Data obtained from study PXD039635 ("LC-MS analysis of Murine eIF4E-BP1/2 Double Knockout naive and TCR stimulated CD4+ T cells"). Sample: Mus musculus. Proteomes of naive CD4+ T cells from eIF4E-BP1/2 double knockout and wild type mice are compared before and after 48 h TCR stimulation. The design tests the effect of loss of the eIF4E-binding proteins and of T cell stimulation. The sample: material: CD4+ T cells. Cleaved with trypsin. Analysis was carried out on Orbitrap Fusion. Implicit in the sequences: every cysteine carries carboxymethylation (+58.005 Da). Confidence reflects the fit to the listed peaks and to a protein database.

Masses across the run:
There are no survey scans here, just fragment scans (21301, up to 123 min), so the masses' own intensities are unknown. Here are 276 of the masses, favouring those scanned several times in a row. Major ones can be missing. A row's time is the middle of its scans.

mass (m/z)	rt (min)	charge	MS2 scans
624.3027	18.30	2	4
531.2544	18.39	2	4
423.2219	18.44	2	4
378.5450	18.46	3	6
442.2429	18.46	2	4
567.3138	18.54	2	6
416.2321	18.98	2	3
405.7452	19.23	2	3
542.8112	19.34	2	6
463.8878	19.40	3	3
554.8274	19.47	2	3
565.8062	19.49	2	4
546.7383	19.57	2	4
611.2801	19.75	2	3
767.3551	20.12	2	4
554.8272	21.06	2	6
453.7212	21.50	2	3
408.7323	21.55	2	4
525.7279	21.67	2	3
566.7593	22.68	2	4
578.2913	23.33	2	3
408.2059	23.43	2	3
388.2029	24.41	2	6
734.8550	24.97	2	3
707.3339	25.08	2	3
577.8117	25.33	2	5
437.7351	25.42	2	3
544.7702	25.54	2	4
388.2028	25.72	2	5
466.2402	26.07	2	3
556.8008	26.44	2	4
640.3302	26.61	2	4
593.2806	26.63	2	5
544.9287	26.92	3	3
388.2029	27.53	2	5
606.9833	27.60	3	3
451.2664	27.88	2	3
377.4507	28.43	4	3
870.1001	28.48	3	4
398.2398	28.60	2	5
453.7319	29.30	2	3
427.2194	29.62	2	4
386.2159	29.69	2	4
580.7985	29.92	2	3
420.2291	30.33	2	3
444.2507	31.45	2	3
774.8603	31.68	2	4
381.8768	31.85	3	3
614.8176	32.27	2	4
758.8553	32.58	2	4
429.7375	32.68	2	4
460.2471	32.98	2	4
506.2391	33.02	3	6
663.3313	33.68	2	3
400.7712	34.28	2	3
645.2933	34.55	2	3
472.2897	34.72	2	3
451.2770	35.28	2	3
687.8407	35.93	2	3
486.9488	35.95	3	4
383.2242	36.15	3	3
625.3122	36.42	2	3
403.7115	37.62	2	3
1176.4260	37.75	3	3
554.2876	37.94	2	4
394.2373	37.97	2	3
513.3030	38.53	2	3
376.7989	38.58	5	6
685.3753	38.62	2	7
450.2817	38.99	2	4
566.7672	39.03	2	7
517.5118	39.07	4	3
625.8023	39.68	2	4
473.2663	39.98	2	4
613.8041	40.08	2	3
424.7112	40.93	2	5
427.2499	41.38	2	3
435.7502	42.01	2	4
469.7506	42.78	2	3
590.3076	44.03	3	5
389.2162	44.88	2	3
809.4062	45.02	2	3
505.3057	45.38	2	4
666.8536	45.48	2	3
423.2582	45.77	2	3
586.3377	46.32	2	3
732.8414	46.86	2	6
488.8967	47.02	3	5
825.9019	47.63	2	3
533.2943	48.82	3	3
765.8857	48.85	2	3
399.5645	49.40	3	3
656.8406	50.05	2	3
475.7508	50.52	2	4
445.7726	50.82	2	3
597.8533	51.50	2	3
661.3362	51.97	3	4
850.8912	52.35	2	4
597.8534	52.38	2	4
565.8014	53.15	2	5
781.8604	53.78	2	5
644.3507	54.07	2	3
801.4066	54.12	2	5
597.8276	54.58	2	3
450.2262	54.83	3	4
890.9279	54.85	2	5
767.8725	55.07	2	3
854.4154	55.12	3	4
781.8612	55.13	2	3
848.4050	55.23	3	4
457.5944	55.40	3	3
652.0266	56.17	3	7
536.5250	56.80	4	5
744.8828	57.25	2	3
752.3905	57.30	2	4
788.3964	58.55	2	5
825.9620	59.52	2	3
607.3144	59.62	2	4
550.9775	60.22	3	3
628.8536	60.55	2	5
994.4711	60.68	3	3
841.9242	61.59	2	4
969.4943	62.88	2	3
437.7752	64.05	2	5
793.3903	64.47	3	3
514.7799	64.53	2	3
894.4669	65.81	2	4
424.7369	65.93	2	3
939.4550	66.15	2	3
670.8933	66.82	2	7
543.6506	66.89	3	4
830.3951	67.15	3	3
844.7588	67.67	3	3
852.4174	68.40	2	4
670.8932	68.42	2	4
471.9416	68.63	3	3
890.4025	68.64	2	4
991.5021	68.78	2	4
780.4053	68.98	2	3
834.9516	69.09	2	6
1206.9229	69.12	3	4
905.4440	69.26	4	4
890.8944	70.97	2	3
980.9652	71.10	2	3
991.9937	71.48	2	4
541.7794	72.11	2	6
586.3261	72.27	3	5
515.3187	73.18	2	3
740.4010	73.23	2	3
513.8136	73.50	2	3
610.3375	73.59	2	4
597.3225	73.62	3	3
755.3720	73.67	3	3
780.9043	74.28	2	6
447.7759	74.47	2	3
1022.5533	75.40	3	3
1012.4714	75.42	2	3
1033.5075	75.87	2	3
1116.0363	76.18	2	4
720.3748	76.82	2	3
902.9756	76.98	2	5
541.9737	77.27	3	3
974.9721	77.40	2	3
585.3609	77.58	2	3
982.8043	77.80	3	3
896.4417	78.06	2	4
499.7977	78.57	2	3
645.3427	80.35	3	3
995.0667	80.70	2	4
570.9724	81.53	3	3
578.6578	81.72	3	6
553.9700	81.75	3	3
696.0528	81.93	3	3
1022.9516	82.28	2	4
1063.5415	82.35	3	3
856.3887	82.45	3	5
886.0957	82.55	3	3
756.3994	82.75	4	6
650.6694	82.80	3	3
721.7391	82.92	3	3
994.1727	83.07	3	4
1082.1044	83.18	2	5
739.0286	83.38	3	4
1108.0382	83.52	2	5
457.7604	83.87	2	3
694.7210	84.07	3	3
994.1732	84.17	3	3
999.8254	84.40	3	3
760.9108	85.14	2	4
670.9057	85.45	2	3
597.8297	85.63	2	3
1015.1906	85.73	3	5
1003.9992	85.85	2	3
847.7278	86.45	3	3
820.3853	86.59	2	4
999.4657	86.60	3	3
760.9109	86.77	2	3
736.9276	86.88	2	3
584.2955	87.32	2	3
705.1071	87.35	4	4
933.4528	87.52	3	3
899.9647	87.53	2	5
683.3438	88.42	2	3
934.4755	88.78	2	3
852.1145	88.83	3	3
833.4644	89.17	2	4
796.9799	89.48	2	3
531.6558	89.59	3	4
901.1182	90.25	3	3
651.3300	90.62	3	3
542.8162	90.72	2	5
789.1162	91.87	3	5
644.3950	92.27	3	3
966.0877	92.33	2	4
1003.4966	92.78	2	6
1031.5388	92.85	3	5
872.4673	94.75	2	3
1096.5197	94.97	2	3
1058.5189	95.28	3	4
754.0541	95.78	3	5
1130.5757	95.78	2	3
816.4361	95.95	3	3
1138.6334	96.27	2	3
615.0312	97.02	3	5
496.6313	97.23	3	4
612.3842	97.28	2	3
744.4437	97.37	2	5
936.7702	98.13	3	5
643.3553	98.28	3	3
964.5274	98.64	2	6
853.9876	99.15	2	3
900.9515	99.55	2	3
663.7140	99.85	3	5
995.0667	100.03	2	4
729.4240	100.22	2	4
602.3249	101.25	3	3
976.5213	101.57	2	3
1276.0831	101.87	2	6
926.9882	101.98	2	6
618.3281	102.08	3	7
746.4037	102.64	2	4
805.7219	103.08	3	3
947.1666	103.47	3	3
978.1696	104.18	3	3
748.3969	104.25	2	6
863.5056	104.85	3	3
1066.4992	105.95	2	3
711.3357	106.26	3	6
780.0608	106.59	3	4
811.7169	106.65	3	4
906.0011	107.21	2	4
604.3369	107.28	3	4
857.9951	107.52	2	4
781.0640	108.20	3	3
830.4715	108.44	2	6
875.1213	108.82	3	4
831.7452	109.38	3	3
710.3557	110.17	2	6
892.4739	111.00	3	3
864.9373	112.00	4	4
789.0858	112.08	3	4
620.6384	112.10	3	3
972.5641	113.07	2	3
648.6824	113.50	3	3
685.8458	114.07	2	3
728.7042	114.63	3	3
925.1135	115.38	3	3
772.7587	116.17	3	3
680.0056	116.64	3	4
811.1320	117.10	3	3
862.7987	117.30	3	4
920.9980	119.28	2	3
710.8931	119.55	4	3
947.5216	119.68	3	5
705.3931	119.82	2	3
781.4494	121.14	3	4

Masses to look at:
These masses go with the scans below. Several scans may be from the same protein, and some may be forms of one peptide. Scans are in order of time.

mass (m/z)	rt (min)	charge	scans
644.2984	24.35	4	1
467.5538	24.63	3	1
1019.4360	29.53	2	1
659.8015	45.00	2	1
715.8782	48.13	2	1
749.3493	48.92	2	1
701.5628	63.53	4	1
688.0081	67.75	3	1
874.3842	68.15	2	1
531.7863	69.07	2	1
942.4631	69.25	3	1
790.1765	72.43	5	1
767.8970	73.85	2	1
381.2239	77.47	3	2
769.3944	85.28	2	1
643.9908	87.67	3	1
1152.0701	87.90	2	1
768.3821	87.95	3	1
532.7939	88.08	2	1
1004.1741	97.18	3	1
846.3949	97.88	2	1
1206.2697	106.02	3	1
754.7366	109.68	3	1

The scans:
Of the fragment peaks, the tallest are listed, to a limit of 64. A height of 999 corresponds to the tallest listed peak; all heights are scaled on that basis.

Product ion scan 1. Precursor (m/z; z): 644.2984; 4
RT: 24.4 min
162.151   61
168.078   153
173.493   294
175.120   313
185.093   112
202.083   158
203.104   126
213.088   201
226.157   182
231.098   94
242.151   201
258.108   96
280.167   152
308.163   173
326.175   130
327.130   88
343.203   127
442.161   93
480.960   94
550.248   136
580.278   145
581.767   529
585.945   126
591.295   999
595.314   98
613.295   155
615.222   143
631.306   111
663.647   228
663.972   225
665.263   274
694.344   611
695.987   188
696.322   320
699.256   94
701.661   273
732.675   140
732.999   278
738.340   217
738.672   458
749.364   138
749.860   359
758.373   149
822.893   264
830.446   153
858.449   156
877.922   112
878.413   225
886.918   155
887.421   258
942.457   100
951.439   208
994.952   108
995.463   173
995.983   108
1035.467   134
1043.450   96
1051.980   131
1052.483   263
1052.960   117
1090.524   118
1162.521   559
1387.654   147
Peak annotations:
- 694.344: y12++
- 1162.521: y10
- 581.767: y10++
- 749.860: y13-NH3++
- 175.120: y1
- 665.263: y5
- 701.661: y18+++
- 822.893: y14++
- 1052.483: y18++ 13C
- 887.421: y15++ 13C
- 663.647: y17+++
- 878.413: y15-NH3++
- 951.439: y8
- 213.088: b2-H2O
- 242.151: internal-LQ
- 226.157: internal-PK
- 202.083: internal-NS
- 886.918: y15++
- 758.373: y13++
- 1387.654: y12
- 749.364: y13-H2O++
- 1051.980: y18++
- 326.175: b3-H2O
- 343.203: internal-TLQ
- 203.104: a2
- 877.922: y15-H2O++
- 994.952: y17++
- 942.457: y16-H2O++
- 258.108: internal-EQ
- 1043.450: y18-NH3++
- 231.098: b2
Peptide matches: {"ETLQNSEQEQPKPNTGKDCVDR": "near certain, 99%"}
Source protein: Leucine-rich repeat flightless-interacting protein 1 (Lrrfip1, Q3UZ39)

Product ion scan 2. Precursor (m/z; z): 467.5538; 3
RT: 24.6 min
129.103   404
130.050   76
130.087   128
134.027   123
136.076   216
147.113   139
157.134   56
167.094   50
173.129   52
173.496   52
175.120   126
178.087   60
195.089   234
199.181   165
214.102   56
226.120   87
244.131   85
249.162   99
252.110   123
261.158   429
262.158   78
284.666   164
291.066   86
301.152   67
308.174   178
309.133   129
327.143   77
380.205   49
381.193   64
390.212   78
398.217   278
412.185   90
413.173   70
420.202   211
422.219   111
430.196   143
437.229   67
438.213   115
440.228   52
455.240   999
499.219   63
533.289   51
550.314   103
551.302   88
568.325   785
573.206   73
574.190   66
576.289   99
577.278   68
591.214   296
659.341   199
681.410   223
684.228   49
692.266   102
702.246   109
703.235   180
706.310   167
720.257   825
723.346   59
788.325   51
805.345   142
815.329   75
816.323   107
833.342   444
Peak annotations:
- 455.240: y4
- 720.257: b6
- 568.325: y5
- 833.342: b7
- 261.158: y2
- 129.103: y1-H2O
- 591.214: b5
- 398.217: y3
- 195.089: internal-GH
- 681.410: y6
- 703.235: b6-NH3
- 308.174: internal-LGH
- 284.666: y5++
- 430.196: b4
- 805.345: a7
- 147.113: y1
- 309.133: internal-GHN
- 130.087: y1-NH3
- 252.110: internal-HN
- 438.213: y4-NH3
- 422.219: internal-LGHN
- 702.246: b6-H2O
- 692.266: a6
- 412.185: b4-H2O
- 551.302: y5-NH3
- 291.066: internal-EC
- 244.131: y2-NH3
- 815.329: b7-H2O
- 573.206: b5-H2O
- 413.173: b4-NH3
- 301.152: b3
- 437.229: y4-H2O
- 574.190: b5-NH3
- 381.193: y3-NH3
- 167.094: internal-GH-CO
- 380.205: y3-H2O
Peptide matches: {"KGDECELLGHNK": "near certain, 99%"}
Source protein: Elongation factor Tu, mitochondrial (Tufm, Q8BFR5)

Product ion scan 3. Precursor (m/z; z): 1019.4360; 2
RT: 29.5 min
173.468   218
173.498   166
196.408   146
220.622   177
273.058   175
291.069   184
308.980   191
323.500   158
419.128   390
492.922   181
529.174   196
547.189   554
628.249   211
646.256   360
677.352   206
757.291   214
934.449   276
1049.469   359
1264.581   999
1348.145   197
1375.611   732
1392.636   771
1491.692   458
Peak annotations:
- 1264.581: y11
- 1392.636: y12
- 1375.611: y12-NH3
- 547.189: b4
- 1491.692: y13
- 419.128: b3
- 646.256: b5
- 1049.469: y9
- 934.449: y8
- 757.291: b6-NH3
- 628.249: b5-H2O
- 677.352: y6
- 529.174: b4-H2O
- 291.069: b2
- 273.058: b2-H2O
Peptide matches: {"CEQQVQSQDQENTSDLK": "near certain, 98%"}
Source protein: Leucine-rich repeat flightless-interacting protein 1 (Lrrfip1, Q3UZ39)

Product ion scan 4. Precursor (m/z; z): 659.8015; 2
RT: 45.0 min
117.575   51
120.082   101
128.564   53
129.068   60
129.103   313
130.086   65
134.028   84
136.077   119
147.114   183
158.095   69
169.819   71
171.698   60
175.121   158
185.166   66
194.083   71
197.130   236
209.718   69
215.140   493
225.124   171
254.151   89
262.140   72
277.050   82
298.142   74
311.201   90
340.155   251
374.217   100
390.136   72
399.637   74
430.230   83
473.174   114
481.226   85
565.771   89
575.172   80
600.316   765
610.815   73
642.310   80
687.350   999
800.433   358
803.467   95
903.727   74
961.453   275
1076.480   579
Peak annotations:
- 687.350: y6
- 600.316: y5
- 1076.480: y9
- 215.140: a2
- 800.433: y7
- 961.453: y8
- 340.155: b3-H2O
- 225.124: b2-H2O
- 175.121: y1
- 374.217: y3
- 481.226: y8++
- 277.050: internal-DC
- 298.142: internal-PEA
- 390.136: internal-IDC
- 158.095: y1-NH3
Peptide matches: {"EIDCLSPEAQR": "near certain, 99%"}
Source protein: Leucine-rich repeat flightless-interacting protein 1 (Lrrfip1, Q3UZ39)

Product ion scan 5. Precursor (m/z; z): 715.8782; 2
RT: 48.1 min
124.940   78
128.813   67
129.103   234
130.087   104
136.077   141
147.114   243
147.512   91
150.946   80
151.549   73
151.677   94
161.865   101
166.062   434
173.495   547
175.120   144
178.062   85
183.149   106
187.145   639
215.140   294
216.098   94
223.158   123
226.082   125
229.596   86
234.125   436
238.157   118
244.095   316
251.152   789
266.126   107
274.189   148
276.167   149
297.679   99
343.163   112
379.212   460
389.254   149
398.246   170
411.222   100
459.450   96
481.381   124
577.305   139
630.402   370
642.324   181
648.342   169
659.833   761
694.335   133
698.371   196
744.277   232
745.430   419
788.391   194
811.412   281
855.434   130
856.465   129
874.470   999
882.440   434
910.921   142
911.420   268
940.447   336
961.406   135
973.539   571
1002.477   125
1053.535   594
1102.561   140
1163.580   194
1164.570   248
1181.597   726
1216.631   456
Peak annotations:
- 874.470: y7
- 389.254: y3
- 175.120: y1
- 856.465: y7-H2O
- 343.163: b3
Peptide matches: {"VDQLTQELDTLR": "very likely, 90%"}
Source protein: CCAAT/enhancer-binding protein epsilon (Cebpe, Q6PZD9)

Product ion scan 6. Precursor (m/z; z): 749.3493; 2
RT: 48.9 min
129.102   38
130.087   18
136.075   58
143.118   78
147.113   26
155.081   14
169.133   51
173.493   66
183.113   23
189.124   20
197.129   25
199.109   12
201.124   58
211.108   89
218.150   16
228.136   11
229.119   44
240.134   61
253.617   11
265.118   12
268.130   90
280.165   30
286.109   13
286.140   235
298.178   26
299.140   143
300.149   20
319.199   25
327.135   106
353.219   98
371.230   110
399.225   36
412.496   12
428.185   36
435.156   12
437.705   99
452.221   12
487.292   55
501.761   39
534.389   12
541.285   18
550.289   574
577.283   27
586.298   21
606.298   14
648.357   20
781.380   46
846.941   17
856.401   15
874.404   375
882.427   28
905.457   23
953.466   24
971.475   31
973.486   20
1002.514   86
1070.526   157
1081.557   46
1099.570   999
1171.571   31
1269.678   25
Peak annotations:
- 874.404: y8
- 1070.526: y10
- 299.140: a2
- 327.135: b2
- 437.705: y8++
- 136.075: imm(Y)
- 201.124: y2-NH3
- 487.292: y5
- 129.102: y1-H2O
- 428.185: b3
- 1171.571: y11
- 280.165: internal-TPV-H2O
- 577.283: y11-H2O++
- 298.178: internal-TPV
- 147.113: y1
- 319.199: y3
- 130.087: y1-NH3
- 218.150: y2
- 856.401: y8-H2O
- 606.298: b5-H2O
Peptide matches: {"YYTPVPCEPATAK": "near certain, 99%"}
Source protein: Signal transducer and activator of transcription 5B (Stat5b, P42232)

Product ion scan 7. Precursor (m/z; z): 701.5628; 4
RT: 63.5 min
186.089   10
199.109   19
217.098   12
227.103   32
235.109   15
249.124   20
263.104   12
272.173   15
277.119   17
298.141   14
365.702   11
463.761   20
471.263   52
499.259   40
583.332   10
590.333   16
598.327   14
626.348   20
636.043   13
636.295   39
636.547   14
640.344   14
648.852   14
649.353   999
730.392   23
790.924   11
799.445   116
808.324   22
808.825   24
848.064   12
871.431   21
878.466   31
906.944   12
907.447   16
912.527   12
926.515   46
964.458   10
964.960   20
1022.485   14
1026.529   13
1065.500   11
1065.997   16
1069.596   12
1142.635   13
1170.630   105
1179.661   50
Peak annotations:
- 1179.661: y11
- 926.515: y8
- 730.392: y6
- 871.431: y15++
- 463.761: y8++
- 964.960: y17++ 13C
- 590.333: y11++
- 1065.997: y19++ 13C
- 907.447: y16++ 13C
- 235.109: a2
- 636.043: y23++++
- 263.104: b2
- 906.944: y16++
- 365.702: y6++
- 790.924: y14++
- 1065.500: y19++
- 964.458: y17++
Peptide matches: {"FDPEANSDDACTYHPGVPVFHDALK": "very likely, 90%"}
Source protein: Cysteine and histidine-rich domain-containing protein 1 (Chordc1, Q9D1P4)

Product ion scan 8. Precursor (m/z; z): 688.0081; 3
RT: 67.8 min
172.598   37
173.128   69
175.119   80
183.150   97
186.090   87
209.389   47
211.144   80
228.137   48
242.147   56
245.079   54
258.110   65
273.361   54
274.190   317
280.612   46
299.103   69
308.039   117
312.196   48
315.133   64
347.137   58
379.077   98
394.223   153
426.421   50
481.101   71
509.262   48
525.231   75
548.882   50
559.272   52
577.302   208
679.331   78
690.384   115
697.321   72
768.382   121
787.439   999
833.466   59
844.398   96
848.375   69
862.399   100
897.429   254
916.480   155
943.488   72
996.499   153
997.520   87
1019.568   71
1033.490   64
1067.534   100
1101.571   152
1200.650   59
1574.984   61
Peak annotations:
- 787.439: y7
- 274.190: y2
- 577.302: y5
- 916.480: y8
- 394.223: y7++
- 1101.571: y10
- 690.384: y6
- 862.399: b8
- 183.150: internal-PL-CO
- 844.398: b8-H2O
- 186.090: internal-QG
- 175.119: y1
- 211.144: internal-PL
- 525.231: b5-H2O
- 697.321: b7-H2O
- 258.110: internal-QE
- 315.133: internal-GQE
- 245.079: b2
- 312.196: internal-PLT
Peptide matches: {"EDLQGATFVGQEPLTSDVR": "near certain, 99%"}
Source protein: Integrin alpha-L (Itgal, P24063)

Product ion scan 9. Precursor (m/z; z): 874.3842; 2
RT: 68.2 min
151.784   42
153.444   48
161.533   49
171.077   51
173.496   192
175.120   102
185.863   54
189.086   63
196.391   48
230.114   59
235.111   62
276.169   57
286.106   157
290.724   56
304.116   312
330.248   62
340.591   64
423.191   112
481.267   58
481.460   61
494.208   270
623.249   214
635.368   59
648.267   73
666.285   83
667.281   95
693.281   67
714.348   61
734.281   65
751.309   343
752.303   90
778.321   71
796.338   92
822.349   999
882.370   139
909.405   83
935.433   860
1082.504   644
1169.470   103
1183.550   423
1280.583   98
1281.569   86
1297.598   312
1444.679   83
Peak annotations:
- 822.349: y7
- 935.433: y8
- 1082.504: y9
- 1183.550: y10
- 751.309: y6
- 304.116: b3
- 1297.598: y11
- 494.208: y4
- 623.249: y5
- 286.106: b3-H2O
- 175.120: y1
- 1280.583: y11-NH3
- 909.405: b8-NH3
- 1444.679: y12
- 666.285: b6
- 648.267: b6-H2O
- 734.281: y6-NH3
- 189.086: b2
- 276.169: y2
- 171.077: b2-H2O
Peptide matches: {"TSDFNTFLAQEGCTR": "near certain, 99%"}
Source protein: Cysteine and histidine-rich domain-containing protein 1 (Chordc1, Q9D1P4)

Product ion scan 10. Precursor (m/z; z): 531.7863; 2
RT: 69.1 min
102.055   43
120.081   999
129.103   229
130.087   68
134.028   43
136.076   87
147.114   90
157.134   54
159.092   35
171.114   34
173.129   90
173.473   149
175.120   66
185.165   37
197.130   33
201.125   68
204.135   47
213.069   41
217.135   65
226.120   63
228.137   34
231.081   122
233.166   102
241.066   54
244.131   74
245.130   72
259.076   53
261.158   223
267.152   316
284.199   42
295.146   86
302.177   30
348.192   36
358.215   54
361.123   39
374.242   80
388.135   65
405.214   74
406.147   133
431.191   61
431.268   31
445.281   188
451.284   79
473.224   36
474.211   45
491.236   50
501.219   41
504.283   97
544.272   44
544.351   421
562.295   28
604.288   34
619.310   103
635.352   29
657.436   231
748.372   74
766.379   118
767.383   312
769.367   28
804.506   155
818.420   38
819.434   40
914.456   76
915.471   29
Peak annotations:
- 120.081: imm(F)
- 544.351: y5
- 657.436: y6
- 129.103: y1-H2O
- 261.158: y2
- 445.281: y4
- 804.506: y7
- 406.147: b3
- 231.081: a2
- 147.114: y1
- 374.242: y3
- 451.284: y8++
- 244.131: y2-NH3
- 245.130: internal-PF
- 130.087: y1-NH3
- 388.135: b3-H2O
- 217.135: internal-PF-CO
- 241.066: b2-H2O
- 358.215: internal-PFI
- 259.076: b2
- 134.028: a1
- 284.199: internal-IVA
- 501.219: b4-H2O
- 228.137: internal-LN
- 171.114: internal-VA
- 431.268: internal-FIVA
Peptide matches: {"CPFIVALNK": "near certain, 99%"}
Source protein: Eukaryotic translation initiation factor 5B (Eif5b, Q05D44)
Likely also present: FFFDVGSNK (2+), giving b2 295.146, y3 348.192, y4 405.214, y5 504.283, y6 619.310, y7 766.379

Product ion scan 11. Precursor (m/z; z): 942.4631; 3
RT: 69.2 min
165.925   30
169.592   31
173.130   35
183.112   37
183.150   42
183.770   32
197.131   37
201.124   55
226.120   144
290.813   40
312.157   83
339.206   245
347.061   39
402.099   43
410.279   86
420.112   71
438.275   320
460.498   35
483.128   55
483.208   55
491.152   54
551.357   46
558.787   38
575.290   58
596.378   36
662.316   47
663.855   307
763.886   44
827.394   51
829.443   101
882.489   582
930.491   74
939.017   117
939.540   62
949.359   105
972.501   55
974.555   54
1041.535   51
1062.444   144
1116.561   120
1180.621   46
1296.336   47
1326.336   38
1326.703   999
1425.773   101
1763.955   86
Peak annotations:
- 1326.703: y12
- 882.489: y16++
- 438.275: internal-PQLV
- 663.855: y12++
- 339.206: internal-IPQ
- 226.120: internal-PQ
- 1062.444: b9
- 1116.561: y10
- 939.017: y17++
- 949.359: b8
- 829.443: y7
- 1425.773: y13
- 1763.955: y16
- 312.157: b3-H2O
- 930.491: y8
- 420.112: internal-EEC
- 201.124: b2
- 974.555: y18++
- 491.152: internal-CEEA
- 1041.535: y9-H2O
- 402.099: internal-EEC-H2O
- 558.787: y10++
- 183.112: b2-H2O
- 197.131: internal-VP
- 173.130: a2
Peptide matches: {"VTEECEEAIPQLVPIGETPDKENVK": "very likely, 90%"}
Source protein: Ribosomal L1 domain-containing protein 1 (Rsl1d1, Q8BVY0)

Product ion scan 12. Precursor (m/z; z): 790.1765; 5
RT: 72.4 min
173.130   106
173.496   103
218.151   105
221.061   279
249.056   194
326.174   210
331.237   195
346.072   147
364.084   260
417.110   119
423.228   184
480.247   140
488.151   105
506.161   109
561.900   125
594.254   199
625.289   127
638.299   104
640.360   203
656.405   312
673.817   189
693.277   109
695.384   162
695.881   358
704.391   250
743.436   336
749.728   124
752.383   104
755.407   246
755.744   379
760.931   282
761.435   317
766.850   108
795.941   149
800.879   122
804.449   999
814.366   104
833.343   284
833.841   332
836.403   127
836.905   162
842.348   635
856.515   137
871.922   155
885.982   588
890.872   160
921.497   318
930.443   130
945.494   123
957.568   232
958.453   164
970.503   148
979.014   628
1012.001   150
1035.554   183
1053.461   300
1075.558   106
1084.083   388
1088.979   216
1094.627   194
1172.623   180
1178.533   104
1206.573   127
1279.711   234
Peak annotations:
- 804.449: y15++
- 842.348: b16++
- 979.014: y18++
- 885.982: y16++
- 1084.083: y20++
- 755.744: y21+++ 13C
- 695.881: y13-NH3++
- 743.436: y7
- 833.841: b16-H2O++ 13C
- 921.497: y17++
- 761.435: y14++ 13C
- 656.405: y6
- 1053.461: b20++
- 833.343: b16-H2O++
- 760.931: y14++
- 221.061: a2
- 364.084: b3
- 704.391: y13++
- 755.407: y21+++
- 1279.711: y12
- 957.568: y9
- 1088.979: b21++
- 326.174: internal-PLD
- 640.360: y12++
- 594.254: b17+++
- 331.237: y3
- 1094.627: y10
- 249.056: b2
- 423.228: internal-PPLD
- 1035.554: y19++
- 695.384: y13-H2O++
- 890.872: b17++
- 795.941: y15-NH3++
- 970.503: y18-NH3++
- 346.072: b3-H2O
- 856.515: y8
- 561.900: b16+++
- 417.110: b4-H2O
- 506.161: b5
- 1075.558: y20-NH3++
- 218.151: y2
- 488.151: b5-H2O
Peptide matches: {"CSDAAGYPHATHDLEGPPLDAYSIQGQHTISPLDLAK": "near certain, 99%"}
Source protein: Poly(rC)-binding protein 1 (Pcbp1, P60335)

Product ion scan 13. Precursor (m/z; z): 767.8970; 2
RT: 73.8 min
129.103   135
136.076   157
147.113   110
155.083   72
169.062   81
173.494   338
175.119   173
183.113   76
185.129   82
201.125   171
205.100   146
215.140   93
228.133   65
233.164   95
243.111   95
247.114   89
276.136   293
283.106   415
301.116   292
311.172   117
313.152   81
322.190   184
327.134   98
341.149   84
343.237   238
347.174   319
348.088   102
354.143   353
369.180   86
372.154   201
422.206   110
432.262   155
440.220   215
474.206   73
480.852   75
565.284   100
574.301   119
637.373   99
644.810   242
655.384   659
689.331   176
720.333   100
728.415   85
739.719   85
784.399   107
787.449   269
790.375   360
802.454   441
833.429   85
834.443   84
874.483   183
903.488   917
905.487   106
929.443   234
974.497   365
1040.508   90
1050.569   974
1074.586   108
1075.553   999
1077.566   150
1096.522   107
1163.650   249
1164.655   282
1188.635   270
Peak annotations:
- 1075.553: y10
- 974.497: y9
- 790.375: y7
- 347.174: b4
- 276.136: b3
- 1188.635: b12
- 689.331: y6
- 175.119: y1
- 205.100: b2
- 574.301: y5
- 1074.586: b11
Peptide matches: {"FGAAITALTDINGDR": "near certain, 99%"}
Source protein: Integrin alpha-L (Itgal, P24063)

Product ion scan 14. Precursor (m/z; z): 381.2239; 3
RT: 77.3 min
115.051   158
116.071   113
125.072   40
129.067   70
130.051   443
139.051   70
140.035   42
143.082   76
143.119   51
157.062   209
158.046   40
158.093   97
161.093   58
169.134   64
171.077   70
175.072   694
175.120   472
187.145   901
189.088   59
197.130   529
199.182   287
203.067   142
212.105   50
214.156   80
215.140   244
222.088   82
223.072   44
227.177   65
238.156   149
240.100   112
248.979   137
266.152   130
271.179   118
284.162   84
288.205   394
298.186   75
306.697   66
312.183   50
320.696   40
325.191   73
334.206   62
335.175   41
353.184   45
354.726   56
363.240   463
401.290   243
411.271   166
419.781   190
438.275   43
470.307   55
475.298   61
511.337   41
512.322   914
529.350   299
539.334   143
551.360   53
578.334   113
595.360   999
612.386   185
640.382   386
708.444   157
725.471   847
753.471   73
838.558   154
Peak annotations:
- 512.322: y4-NH3
- 175.120: y1
- 288.205: y2
- 640.382: y5-H2O
- 529.350: y4
- 199.182: a2
- 401.290: y3
- 271.179: y2-NH3
- 158.093: y1-NH3
- 227.177: b2
- 511.337: y4-H2O
- 320.696: y5-H2O++
Peptide matches: {"LIQEEQILR": "near certain, 99%"}
Source protein: Tetratricopeptide repeat protein 17 (Ttc17, E9PVB5)

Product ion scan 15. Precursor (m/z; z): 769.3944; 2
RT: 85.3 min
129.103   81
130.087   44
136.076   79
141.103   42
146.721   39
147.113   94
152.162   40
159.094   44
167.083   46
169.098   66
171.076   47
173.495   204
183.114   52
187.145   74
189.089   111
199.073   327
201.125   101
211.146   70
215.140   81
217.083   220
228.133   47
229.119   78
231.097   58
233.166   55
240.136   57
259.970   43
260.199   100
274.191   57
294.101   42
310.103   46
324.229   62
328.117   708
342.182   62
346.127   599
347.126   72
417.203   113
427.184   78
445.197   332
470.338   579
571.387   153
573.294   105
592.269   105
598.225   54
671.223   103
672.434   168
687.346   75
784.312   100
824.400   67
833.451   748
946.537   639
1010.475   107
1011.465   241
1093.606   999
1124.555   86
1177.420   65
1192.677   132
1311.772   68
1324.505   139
Peak annotations:
- 1093.606: y9
- 833.451: y7
- 328.117: b3-H2O
- 946.537: y8
- 346.127: b3
- 470.338: y4
- 445.197: b4
- 199.073: b2-H2O
- 217.083: b2
- 672.434: y6
- 571.387: y5
- 1192.677: y10
- 417.203: a4
- 189.089: a2
- 592.269: b5
- 201.125: internal-EV-CO
- 260.199: y2
- 147.113: y1
- 129.103: y1-H2O
- 229.119: internal-EV
- 427.184: b4-H2O
- 687.346: b6-H2O
- 211.146: internal-PL
- 324.229: internal-PLL
- 130.087: y1-NH3
Peptide matches: {"DTEVFICTTPLLK": "near certain, 99%"}
Source protein: 5'(3')-deoxyribonucleotidase, cytosolic type (Nt5c, Q9JM14)

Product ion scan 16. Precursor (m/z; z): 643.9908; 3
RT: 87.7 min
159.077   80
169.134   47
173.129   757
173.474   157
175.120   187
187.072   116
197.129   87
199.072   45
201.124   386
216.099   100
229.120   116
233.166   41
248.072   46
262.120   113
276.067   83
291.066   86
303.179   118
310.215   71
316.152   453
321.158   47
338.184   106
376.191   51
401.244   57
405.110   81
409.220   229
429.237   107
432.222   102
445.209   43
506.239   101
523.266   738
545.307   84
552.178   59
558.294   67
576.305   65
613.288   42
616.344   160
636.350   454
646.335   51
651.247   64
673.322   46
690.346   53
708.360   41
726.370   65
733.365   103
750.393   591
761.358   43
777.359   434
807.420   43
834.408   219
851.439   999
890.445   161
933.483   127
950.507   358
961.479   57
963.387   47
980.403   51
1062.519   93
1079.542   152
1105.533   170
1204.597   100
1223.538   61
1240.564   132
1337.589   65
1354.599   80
Peak annotations:
- 777.359: y6
- 175.120: y1
- 1105.533: y10
- 890.445: y7
- 616.344: y5
- 303.179: y2
- 187.072: b2
- 432.222: y3
- 1204.597: y11
- 545.307: y4
- 159.077: a2
- 726.370: b7
- 961.479: y8
- 807.420: b8-H2O
- 613.288: b6
- 708.360: b7-H2O
Peptide matches: {"GEETPVIVGSALCALEQR": "near certain, 99%"}
Source protein: Elongation factor Tu, mitochondrial (Tufm, Q8BFR5)
Likely also present: SLDLFNCEVTNLNAYR (3+), giving b2 201.124, b3 316.152, y2 338.184, y3 409.220, b4 429.237, y4 523.266, b5 576.305, y5 636.350, b6 690.346, y6 750.393, y7 851.439, y8 950.507, b8 980.403, y10 1240.564

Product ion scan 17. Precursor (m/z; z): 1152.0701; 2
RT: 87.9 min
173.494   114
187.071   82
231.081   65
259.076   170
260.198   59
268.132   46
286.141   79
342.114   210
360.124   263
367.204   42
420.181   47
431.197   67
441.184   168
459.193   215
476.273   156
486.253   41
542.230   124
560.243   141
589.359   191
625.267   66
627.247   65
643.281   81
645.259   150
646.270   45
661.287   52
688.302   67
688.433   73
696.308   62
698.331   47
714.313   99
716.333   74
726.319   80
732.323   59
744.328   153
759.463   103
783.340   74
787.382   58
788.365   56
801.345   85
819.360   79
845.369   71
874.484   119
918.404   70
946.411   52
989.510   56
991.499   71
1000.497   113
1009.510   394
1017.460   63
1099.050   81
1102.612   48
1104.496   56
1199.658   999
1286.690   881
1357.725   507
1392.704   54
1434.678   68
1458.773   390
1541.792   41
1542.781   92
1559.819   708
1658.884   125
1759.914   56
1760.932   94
Peak annotations:
- 1199.658: y11
- 1286.690: y12
- 1559.819: y15
- 1357.725: y13
- 1009.510: y19++
- 1458.773: y14
- 360.124: internal-PCT
- 459.193: internal-VPCT
- 342.114: internal-PCT-H2O
- 589.359: y5
- 259.076: internal-PC
- 476.273: y4
- 744.328: b7
- 645.259: b6
- 560.243: internal-PCTVT
- 1658.884: y16
- 874.484: y8
- 1000.497: y19-H2O++
- 759.463: y7
- 1760.932: y17 13C
- 1542.781: y15-NH3
- 187.071: b2
- 726.319: b7-H2O
- 286.141: b3
- 716.333: a7
- 688.433: y6
- 845.369: b8
- 231.081: internal-PC-CO
- 627.247: b6-H2O
- 1017.460: b10
- 260.198: y2
- 1759.914: y17
- 1104.496: b11
- 989.510: y9
- 946.411: b9
- 661.287: internal-PCTVTT
- 1102.612: y10
- 268.132: b3-H2O
- 1541.792: y15-H2O
Peptide matches: {"GEVPCTVTTASPLDDAVLSELK": "near certain, 99%"}
Source protein: ATP synthase peripheral stalk subunit OSCP, mitochondrial (Atp5po, Q9DB20)

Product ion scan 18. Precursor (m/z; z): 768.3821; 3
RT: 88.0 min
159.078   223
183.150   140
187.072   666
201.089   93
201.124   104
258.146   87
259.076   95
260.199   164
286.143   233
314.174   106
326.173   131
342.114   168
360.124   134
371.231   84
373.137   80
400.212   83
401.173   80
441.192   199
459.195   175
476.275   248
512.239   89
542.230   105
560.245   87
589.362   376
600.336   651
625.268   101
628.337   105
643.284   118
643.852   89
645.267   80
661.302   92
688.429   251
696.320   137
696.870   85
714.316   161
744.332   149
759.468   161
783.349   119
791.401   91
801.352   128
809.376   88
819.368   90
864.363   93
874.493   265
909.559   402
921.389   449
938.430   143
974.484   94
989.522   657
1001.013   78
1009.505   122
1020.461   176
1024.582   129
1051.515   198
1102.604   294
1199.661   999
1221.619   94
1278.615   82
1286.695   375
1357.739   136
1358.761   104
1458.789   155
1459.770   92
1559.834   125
The same neutral mass as scan 17, in a different charge state and at about the same time. Recurring here: scan 17's y9, y10, y11, y12, y13, y14, y15 and y19++.
Peak annotations:
- 1199.661: y11
- 187.072: b2
- 989.522: y9
- 600.336: y11++
- 589.362: y5
- 1286.695: y12
- 1102.604: y10
- 874.493: y8
- 688.429: y6
- 476.275: y4
- 286.143: b3
- 159.078: a2
- 459.195: internal-VPCT
- 342.114: internal-PCT-H2O
- 260.199: y2
- 759.468: y7
- 1458.789: y14
- 744.332: b7
- 1357.739: y13
- 360.124: internal-PCT
- 326.173: internal-EVP
- 1559.834: y15
- 1009.505: y19++
- 201.124: internal-TV
- 259.076: internal-PC
- 643.852: y12++
- 512.239: internal-PLDDA
- 258.146: a3
- 560.245: internal-PCTVT
- 371.231: y3-H2O
- 401.173: internal-DDAV
- 645.267: b6
Peptide matches: {"GEVPCTVTTASPLDDAVLSELK": "near certain, 99%"}
Source protein: ATP synthase peripheral stalk subunit OSCP, mitochondrial (Atp5po, Q9DB20)

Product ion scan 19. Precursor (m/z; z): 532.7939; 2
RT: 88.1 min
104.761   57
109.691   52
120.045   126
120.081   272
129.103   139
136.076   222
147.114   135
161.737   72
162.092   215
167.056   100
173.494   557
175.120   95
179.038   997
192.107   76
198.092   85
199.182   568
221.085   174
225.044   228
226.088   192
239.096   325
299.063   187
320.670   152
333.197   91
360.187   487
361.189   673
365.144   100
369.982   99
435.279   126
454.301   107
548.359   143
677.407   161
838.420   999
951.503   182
Peak annotations:
- 838.420: y6
- 199.182: a2
- 120.081: imm(F)
- 951.503: y7
- 677.407: y5
- 548.359: y4
- 435.279: y3
- 175.120: y1
Peptide matches: {"LLCELFIR": "near certain, 99%"}
Source protein: Protein polybromo-1 (Pbrm1, Q8BSQ9)

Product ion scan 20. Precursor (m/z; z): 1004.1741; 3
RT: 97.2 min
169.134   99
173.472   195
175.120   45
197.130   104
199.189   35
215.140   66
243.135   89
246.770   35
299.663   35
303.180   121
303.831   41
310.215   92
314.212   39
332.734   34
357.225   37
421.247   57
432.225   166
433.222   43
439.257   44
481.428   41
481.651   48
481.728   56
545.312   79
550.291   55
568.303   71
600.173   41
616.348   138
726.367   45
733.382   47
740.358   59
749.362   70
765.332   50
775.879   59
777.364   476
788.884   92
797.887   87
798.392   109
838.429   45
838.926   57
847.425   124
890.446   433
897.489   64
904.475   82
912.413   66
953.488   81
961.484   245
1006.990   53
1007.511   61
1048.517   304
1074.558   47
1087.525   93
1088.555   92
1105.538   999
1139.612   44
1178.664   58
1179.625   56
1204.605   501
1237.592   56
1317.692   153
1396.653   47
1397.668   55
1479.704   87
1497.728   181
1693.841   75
Compared with scan 16, this peptide measures about 1080.55 Da heavier. Recurring here: that scan's y3, y4, y5, y6, y7, y8, y10 and y11. Shifted by that mass: that scan's b6 to 1693.841 (b15 here).
Peak annotations:
- 1105.538: y10
- 1204.605: y11
- 777.364: y6
- 890.446: y7
- 1048.517: y9
- 961.484: y8
- 1497.728: b13
- 432.225: y3
- 1317.692: y12
- 616.348: y5
- 847.425: b15++
- 303.180: y2
- 798.392: b14++ 13C
- 197.130: internal-PV
- 169.134: internal-PV-CO
- 1087.525: y10-H2O
- 310.215: internal-PVI
- 788.884: b14-H2O++
- 243.135: b2
- 1479.704: b13-H2O
- 797.887: b14++
- 953.488: b17++
- 545.312: y4
- 1693.841: b15
- 568.303: b5-H2O
- 749.362: b13++
- 215.140: a2
- 740.358: b13-H2O++
- 838.926: b15-H2O++ 13C
- 1397.668: b12 13C
- 1396.653: b12
- 733.382: b6
- 838.429: b15-H2O++
- 175.120: y1
- 439.257: b4-H2O
Peptide matches: {"ELLTEFGYKGEETPVIVGSALCALEQR": "near certain, 99%"}
Source protein: Elongation factor Tu, mitochondrial (Tufm, Q8BFR5)

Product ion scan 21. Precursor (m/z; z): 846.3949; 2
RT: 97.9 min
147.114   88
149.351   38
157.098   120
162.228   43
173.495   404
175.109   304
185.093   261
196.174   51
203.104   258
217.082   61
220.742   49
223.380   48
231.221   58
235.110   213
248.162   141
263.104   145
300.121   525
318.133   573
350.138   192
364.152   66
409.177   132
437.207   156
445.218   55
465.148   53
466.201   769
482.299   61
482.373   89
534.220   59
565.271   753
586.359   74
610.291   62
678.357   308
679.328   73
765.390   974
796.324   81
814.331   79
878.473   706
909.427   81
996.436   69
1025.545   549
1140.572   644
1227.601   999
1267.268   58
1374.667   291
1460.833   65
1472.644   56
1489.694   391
Peak annotations:
- 1227.601: y11
- 765.390: y7
- 466.201: y4
- 565.271: y5
- 878.473: y8
- 1140.572: y10
- 318.133: b3
- 1025.545: y9
- 300.121: b3-H2O
- 1489.694: y13
- 678.357: y6
- 175.109: a2
- 1374.667: y12
- 185.093: b2-H2O
- 203.104: b2
- 235.110: internal-FS
- 350.138: internal-DFS
- 263.104: internal-DF
- 248.162: y2
- 409.177: y3
- 157.098: internal-VG
- 147.114: y1
- 796.324: b7-H2O
- 814.331: b7
- 679.328: y12-NH3++
- 996.436: b9-H2O
- 364.152: internal-TDF
- 217.082: internal-TD
- 534.220: b5-H2O
Peptide matches: {"TTDFSDFLSIVGCTK": "near certain, 99%"}
Source protein: Cysteine and histidine-rich domain-containing protein 1 (Chordc1, Q9D1P4)

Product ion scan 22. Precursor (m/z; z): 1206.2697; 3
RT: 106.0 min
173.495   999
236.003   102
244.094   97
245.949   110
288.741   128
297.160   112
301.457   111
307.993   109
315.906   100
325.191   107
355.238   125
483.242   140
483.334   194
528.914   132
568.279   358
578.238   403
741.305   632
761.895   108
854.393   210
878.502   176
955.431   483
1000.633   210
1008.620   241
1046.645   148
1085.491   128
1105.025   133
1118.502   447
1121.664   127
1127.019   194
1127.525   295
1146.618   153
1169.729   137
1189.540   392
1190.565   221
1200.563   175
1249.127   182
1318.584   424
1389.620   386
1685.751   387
Peak annotations:
- 741.305: y5
- 955.431: y7
- 1118.502: y8
- 1318.584: y10
- 578.238: y4
- 1189.540: y9
- 1685.751: y14
- 1389.620: y11
- 568.279: internal-PNIQD
- 1127.525: y19++ 13C
- 1008.620: b9
- 854.393: y6
- 1127.019: y19++
- 878.502: b8-NH3
- 355.238: b3
- 297.160: internal-PAQ
- 325.191: internal-PNI
- 244.094: internal-NE
Peptide matches: {"QILLGIQELLNEPNIQDPAQAEAYTIYCQNR": "very likely, 90%"}
Source protein: SUMO-conjugating enzyme UBC9 (Ube2i, P63280)

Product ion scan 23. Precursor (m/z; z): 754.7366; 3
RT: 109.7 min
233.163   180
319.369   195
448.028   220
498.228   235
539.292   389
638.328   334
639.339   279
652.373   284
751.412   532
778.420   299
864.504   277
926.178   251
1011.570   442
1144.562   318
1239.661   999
Peak annotations:
- 1239.661: y10
- 751.412: y6
- 1011.570: y8
- 539.292: b5
- 638.328: y5
- 778.420: b8-H2O
- 652.373: b6
- 864.504: y7
Peptide matches: {"NPDVLLGSVQPMFLLTNTFR": "very likely, 90%"}
Source protein: Integrin alpha-L (Itgal, P24063)

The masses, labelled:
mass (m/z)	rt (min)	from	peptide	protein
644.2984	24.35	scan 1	ETLQNSEQEQPKPNTGKDCVDR	Lrrfip1
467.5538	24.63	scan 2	KGDECELLGHNK	Tufm
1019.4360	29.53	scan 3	CEQQVQSQDQENTSDLK	Lrrfip1
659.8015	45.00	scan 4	EIDCLSPEAQR	Lrrfip1
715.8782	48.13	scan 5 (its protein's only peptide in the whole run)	VDQLTQELDTLR	Cebpe (rests on one peptide)
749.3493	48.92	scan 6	YYTPVPCEPATAK	Stat5b
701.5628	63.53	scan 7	FDPEANSDDACTYHPGVPVFHDALK	Chordc1
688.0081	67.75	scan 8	EDLQGATFVGQEPLTSDVR	Itgal
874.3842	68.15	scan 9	TSDFNTFLAQEGCTR	Chordc1
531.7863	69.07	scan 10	CPFIVALNK	Eif5b
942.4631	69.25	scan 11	VTEECEEAIPQLVPIGETPDKENVK	Rsl1d1
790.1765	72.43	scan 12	CSDAAGYPHATHDLEGPPLDAYSIQGQHTISPLDLAK	Pcbp1
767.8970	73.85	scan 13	FGAAITALTDINGDR	Itgal
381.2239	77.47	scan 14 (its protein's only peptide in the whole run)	LIQEEQILR	Ttc17 (rests on one peptide)
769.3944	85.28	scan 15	DTEVFICTTPLLK	Nt5c
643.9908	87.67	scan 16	GEETPVIVGSALCALEQR	Tufm
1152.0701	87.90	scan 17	GEVPCTVTTASPLDDAVLSELK	Atp5po
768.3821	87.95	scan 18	GEVPCTVTTASPLDDAVLSELK	Atp5po
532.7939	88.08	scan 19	LLCELFIR	Pbrm1
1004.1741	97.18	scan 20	ELLTEFGYKGEETPVIVGSALCALEQR	Tufm
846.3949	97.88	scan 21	TTDFSDFLSIVGCTK	Chordc1
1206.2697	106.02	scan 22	QILLGIQELLNEPNIQDPAQAEAYTIYCQNR	Ube2i
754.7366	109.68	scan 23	NPDVLLGSVQPMFLLTNTFR	Itgal

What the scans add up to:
- Scans 1, 3 and 4: 3 peptides of Leucine-rich repeat flightless-interacting protein 1 (Lrrfip1, Q3UZ39). These scans cover residues 11-21, 260-281 and 311-327 of its 729 residues.
- Scans 2, 16 and 20: 3 peptides of Elongation factor Tu, mitochondrial (Tufm, Q8BFR5). These scans cover residues 201-227 and 286-297 of its 452 residues.
- Scans 7, 9 and 21: 3 peptides of Cysteine and histidine-rich domain-containing protein 1 (Chordc1, Q9D1P4). These scans cover residues 14-38, 47-61 and 199-213 of its 331 residues.
- Scans 8, 13 and 23: 3 peptides of Integrin alpha-L (Itgal, P24063). These scans cover residues 214-233, 380-398 and 519-533 of its 1162 residues.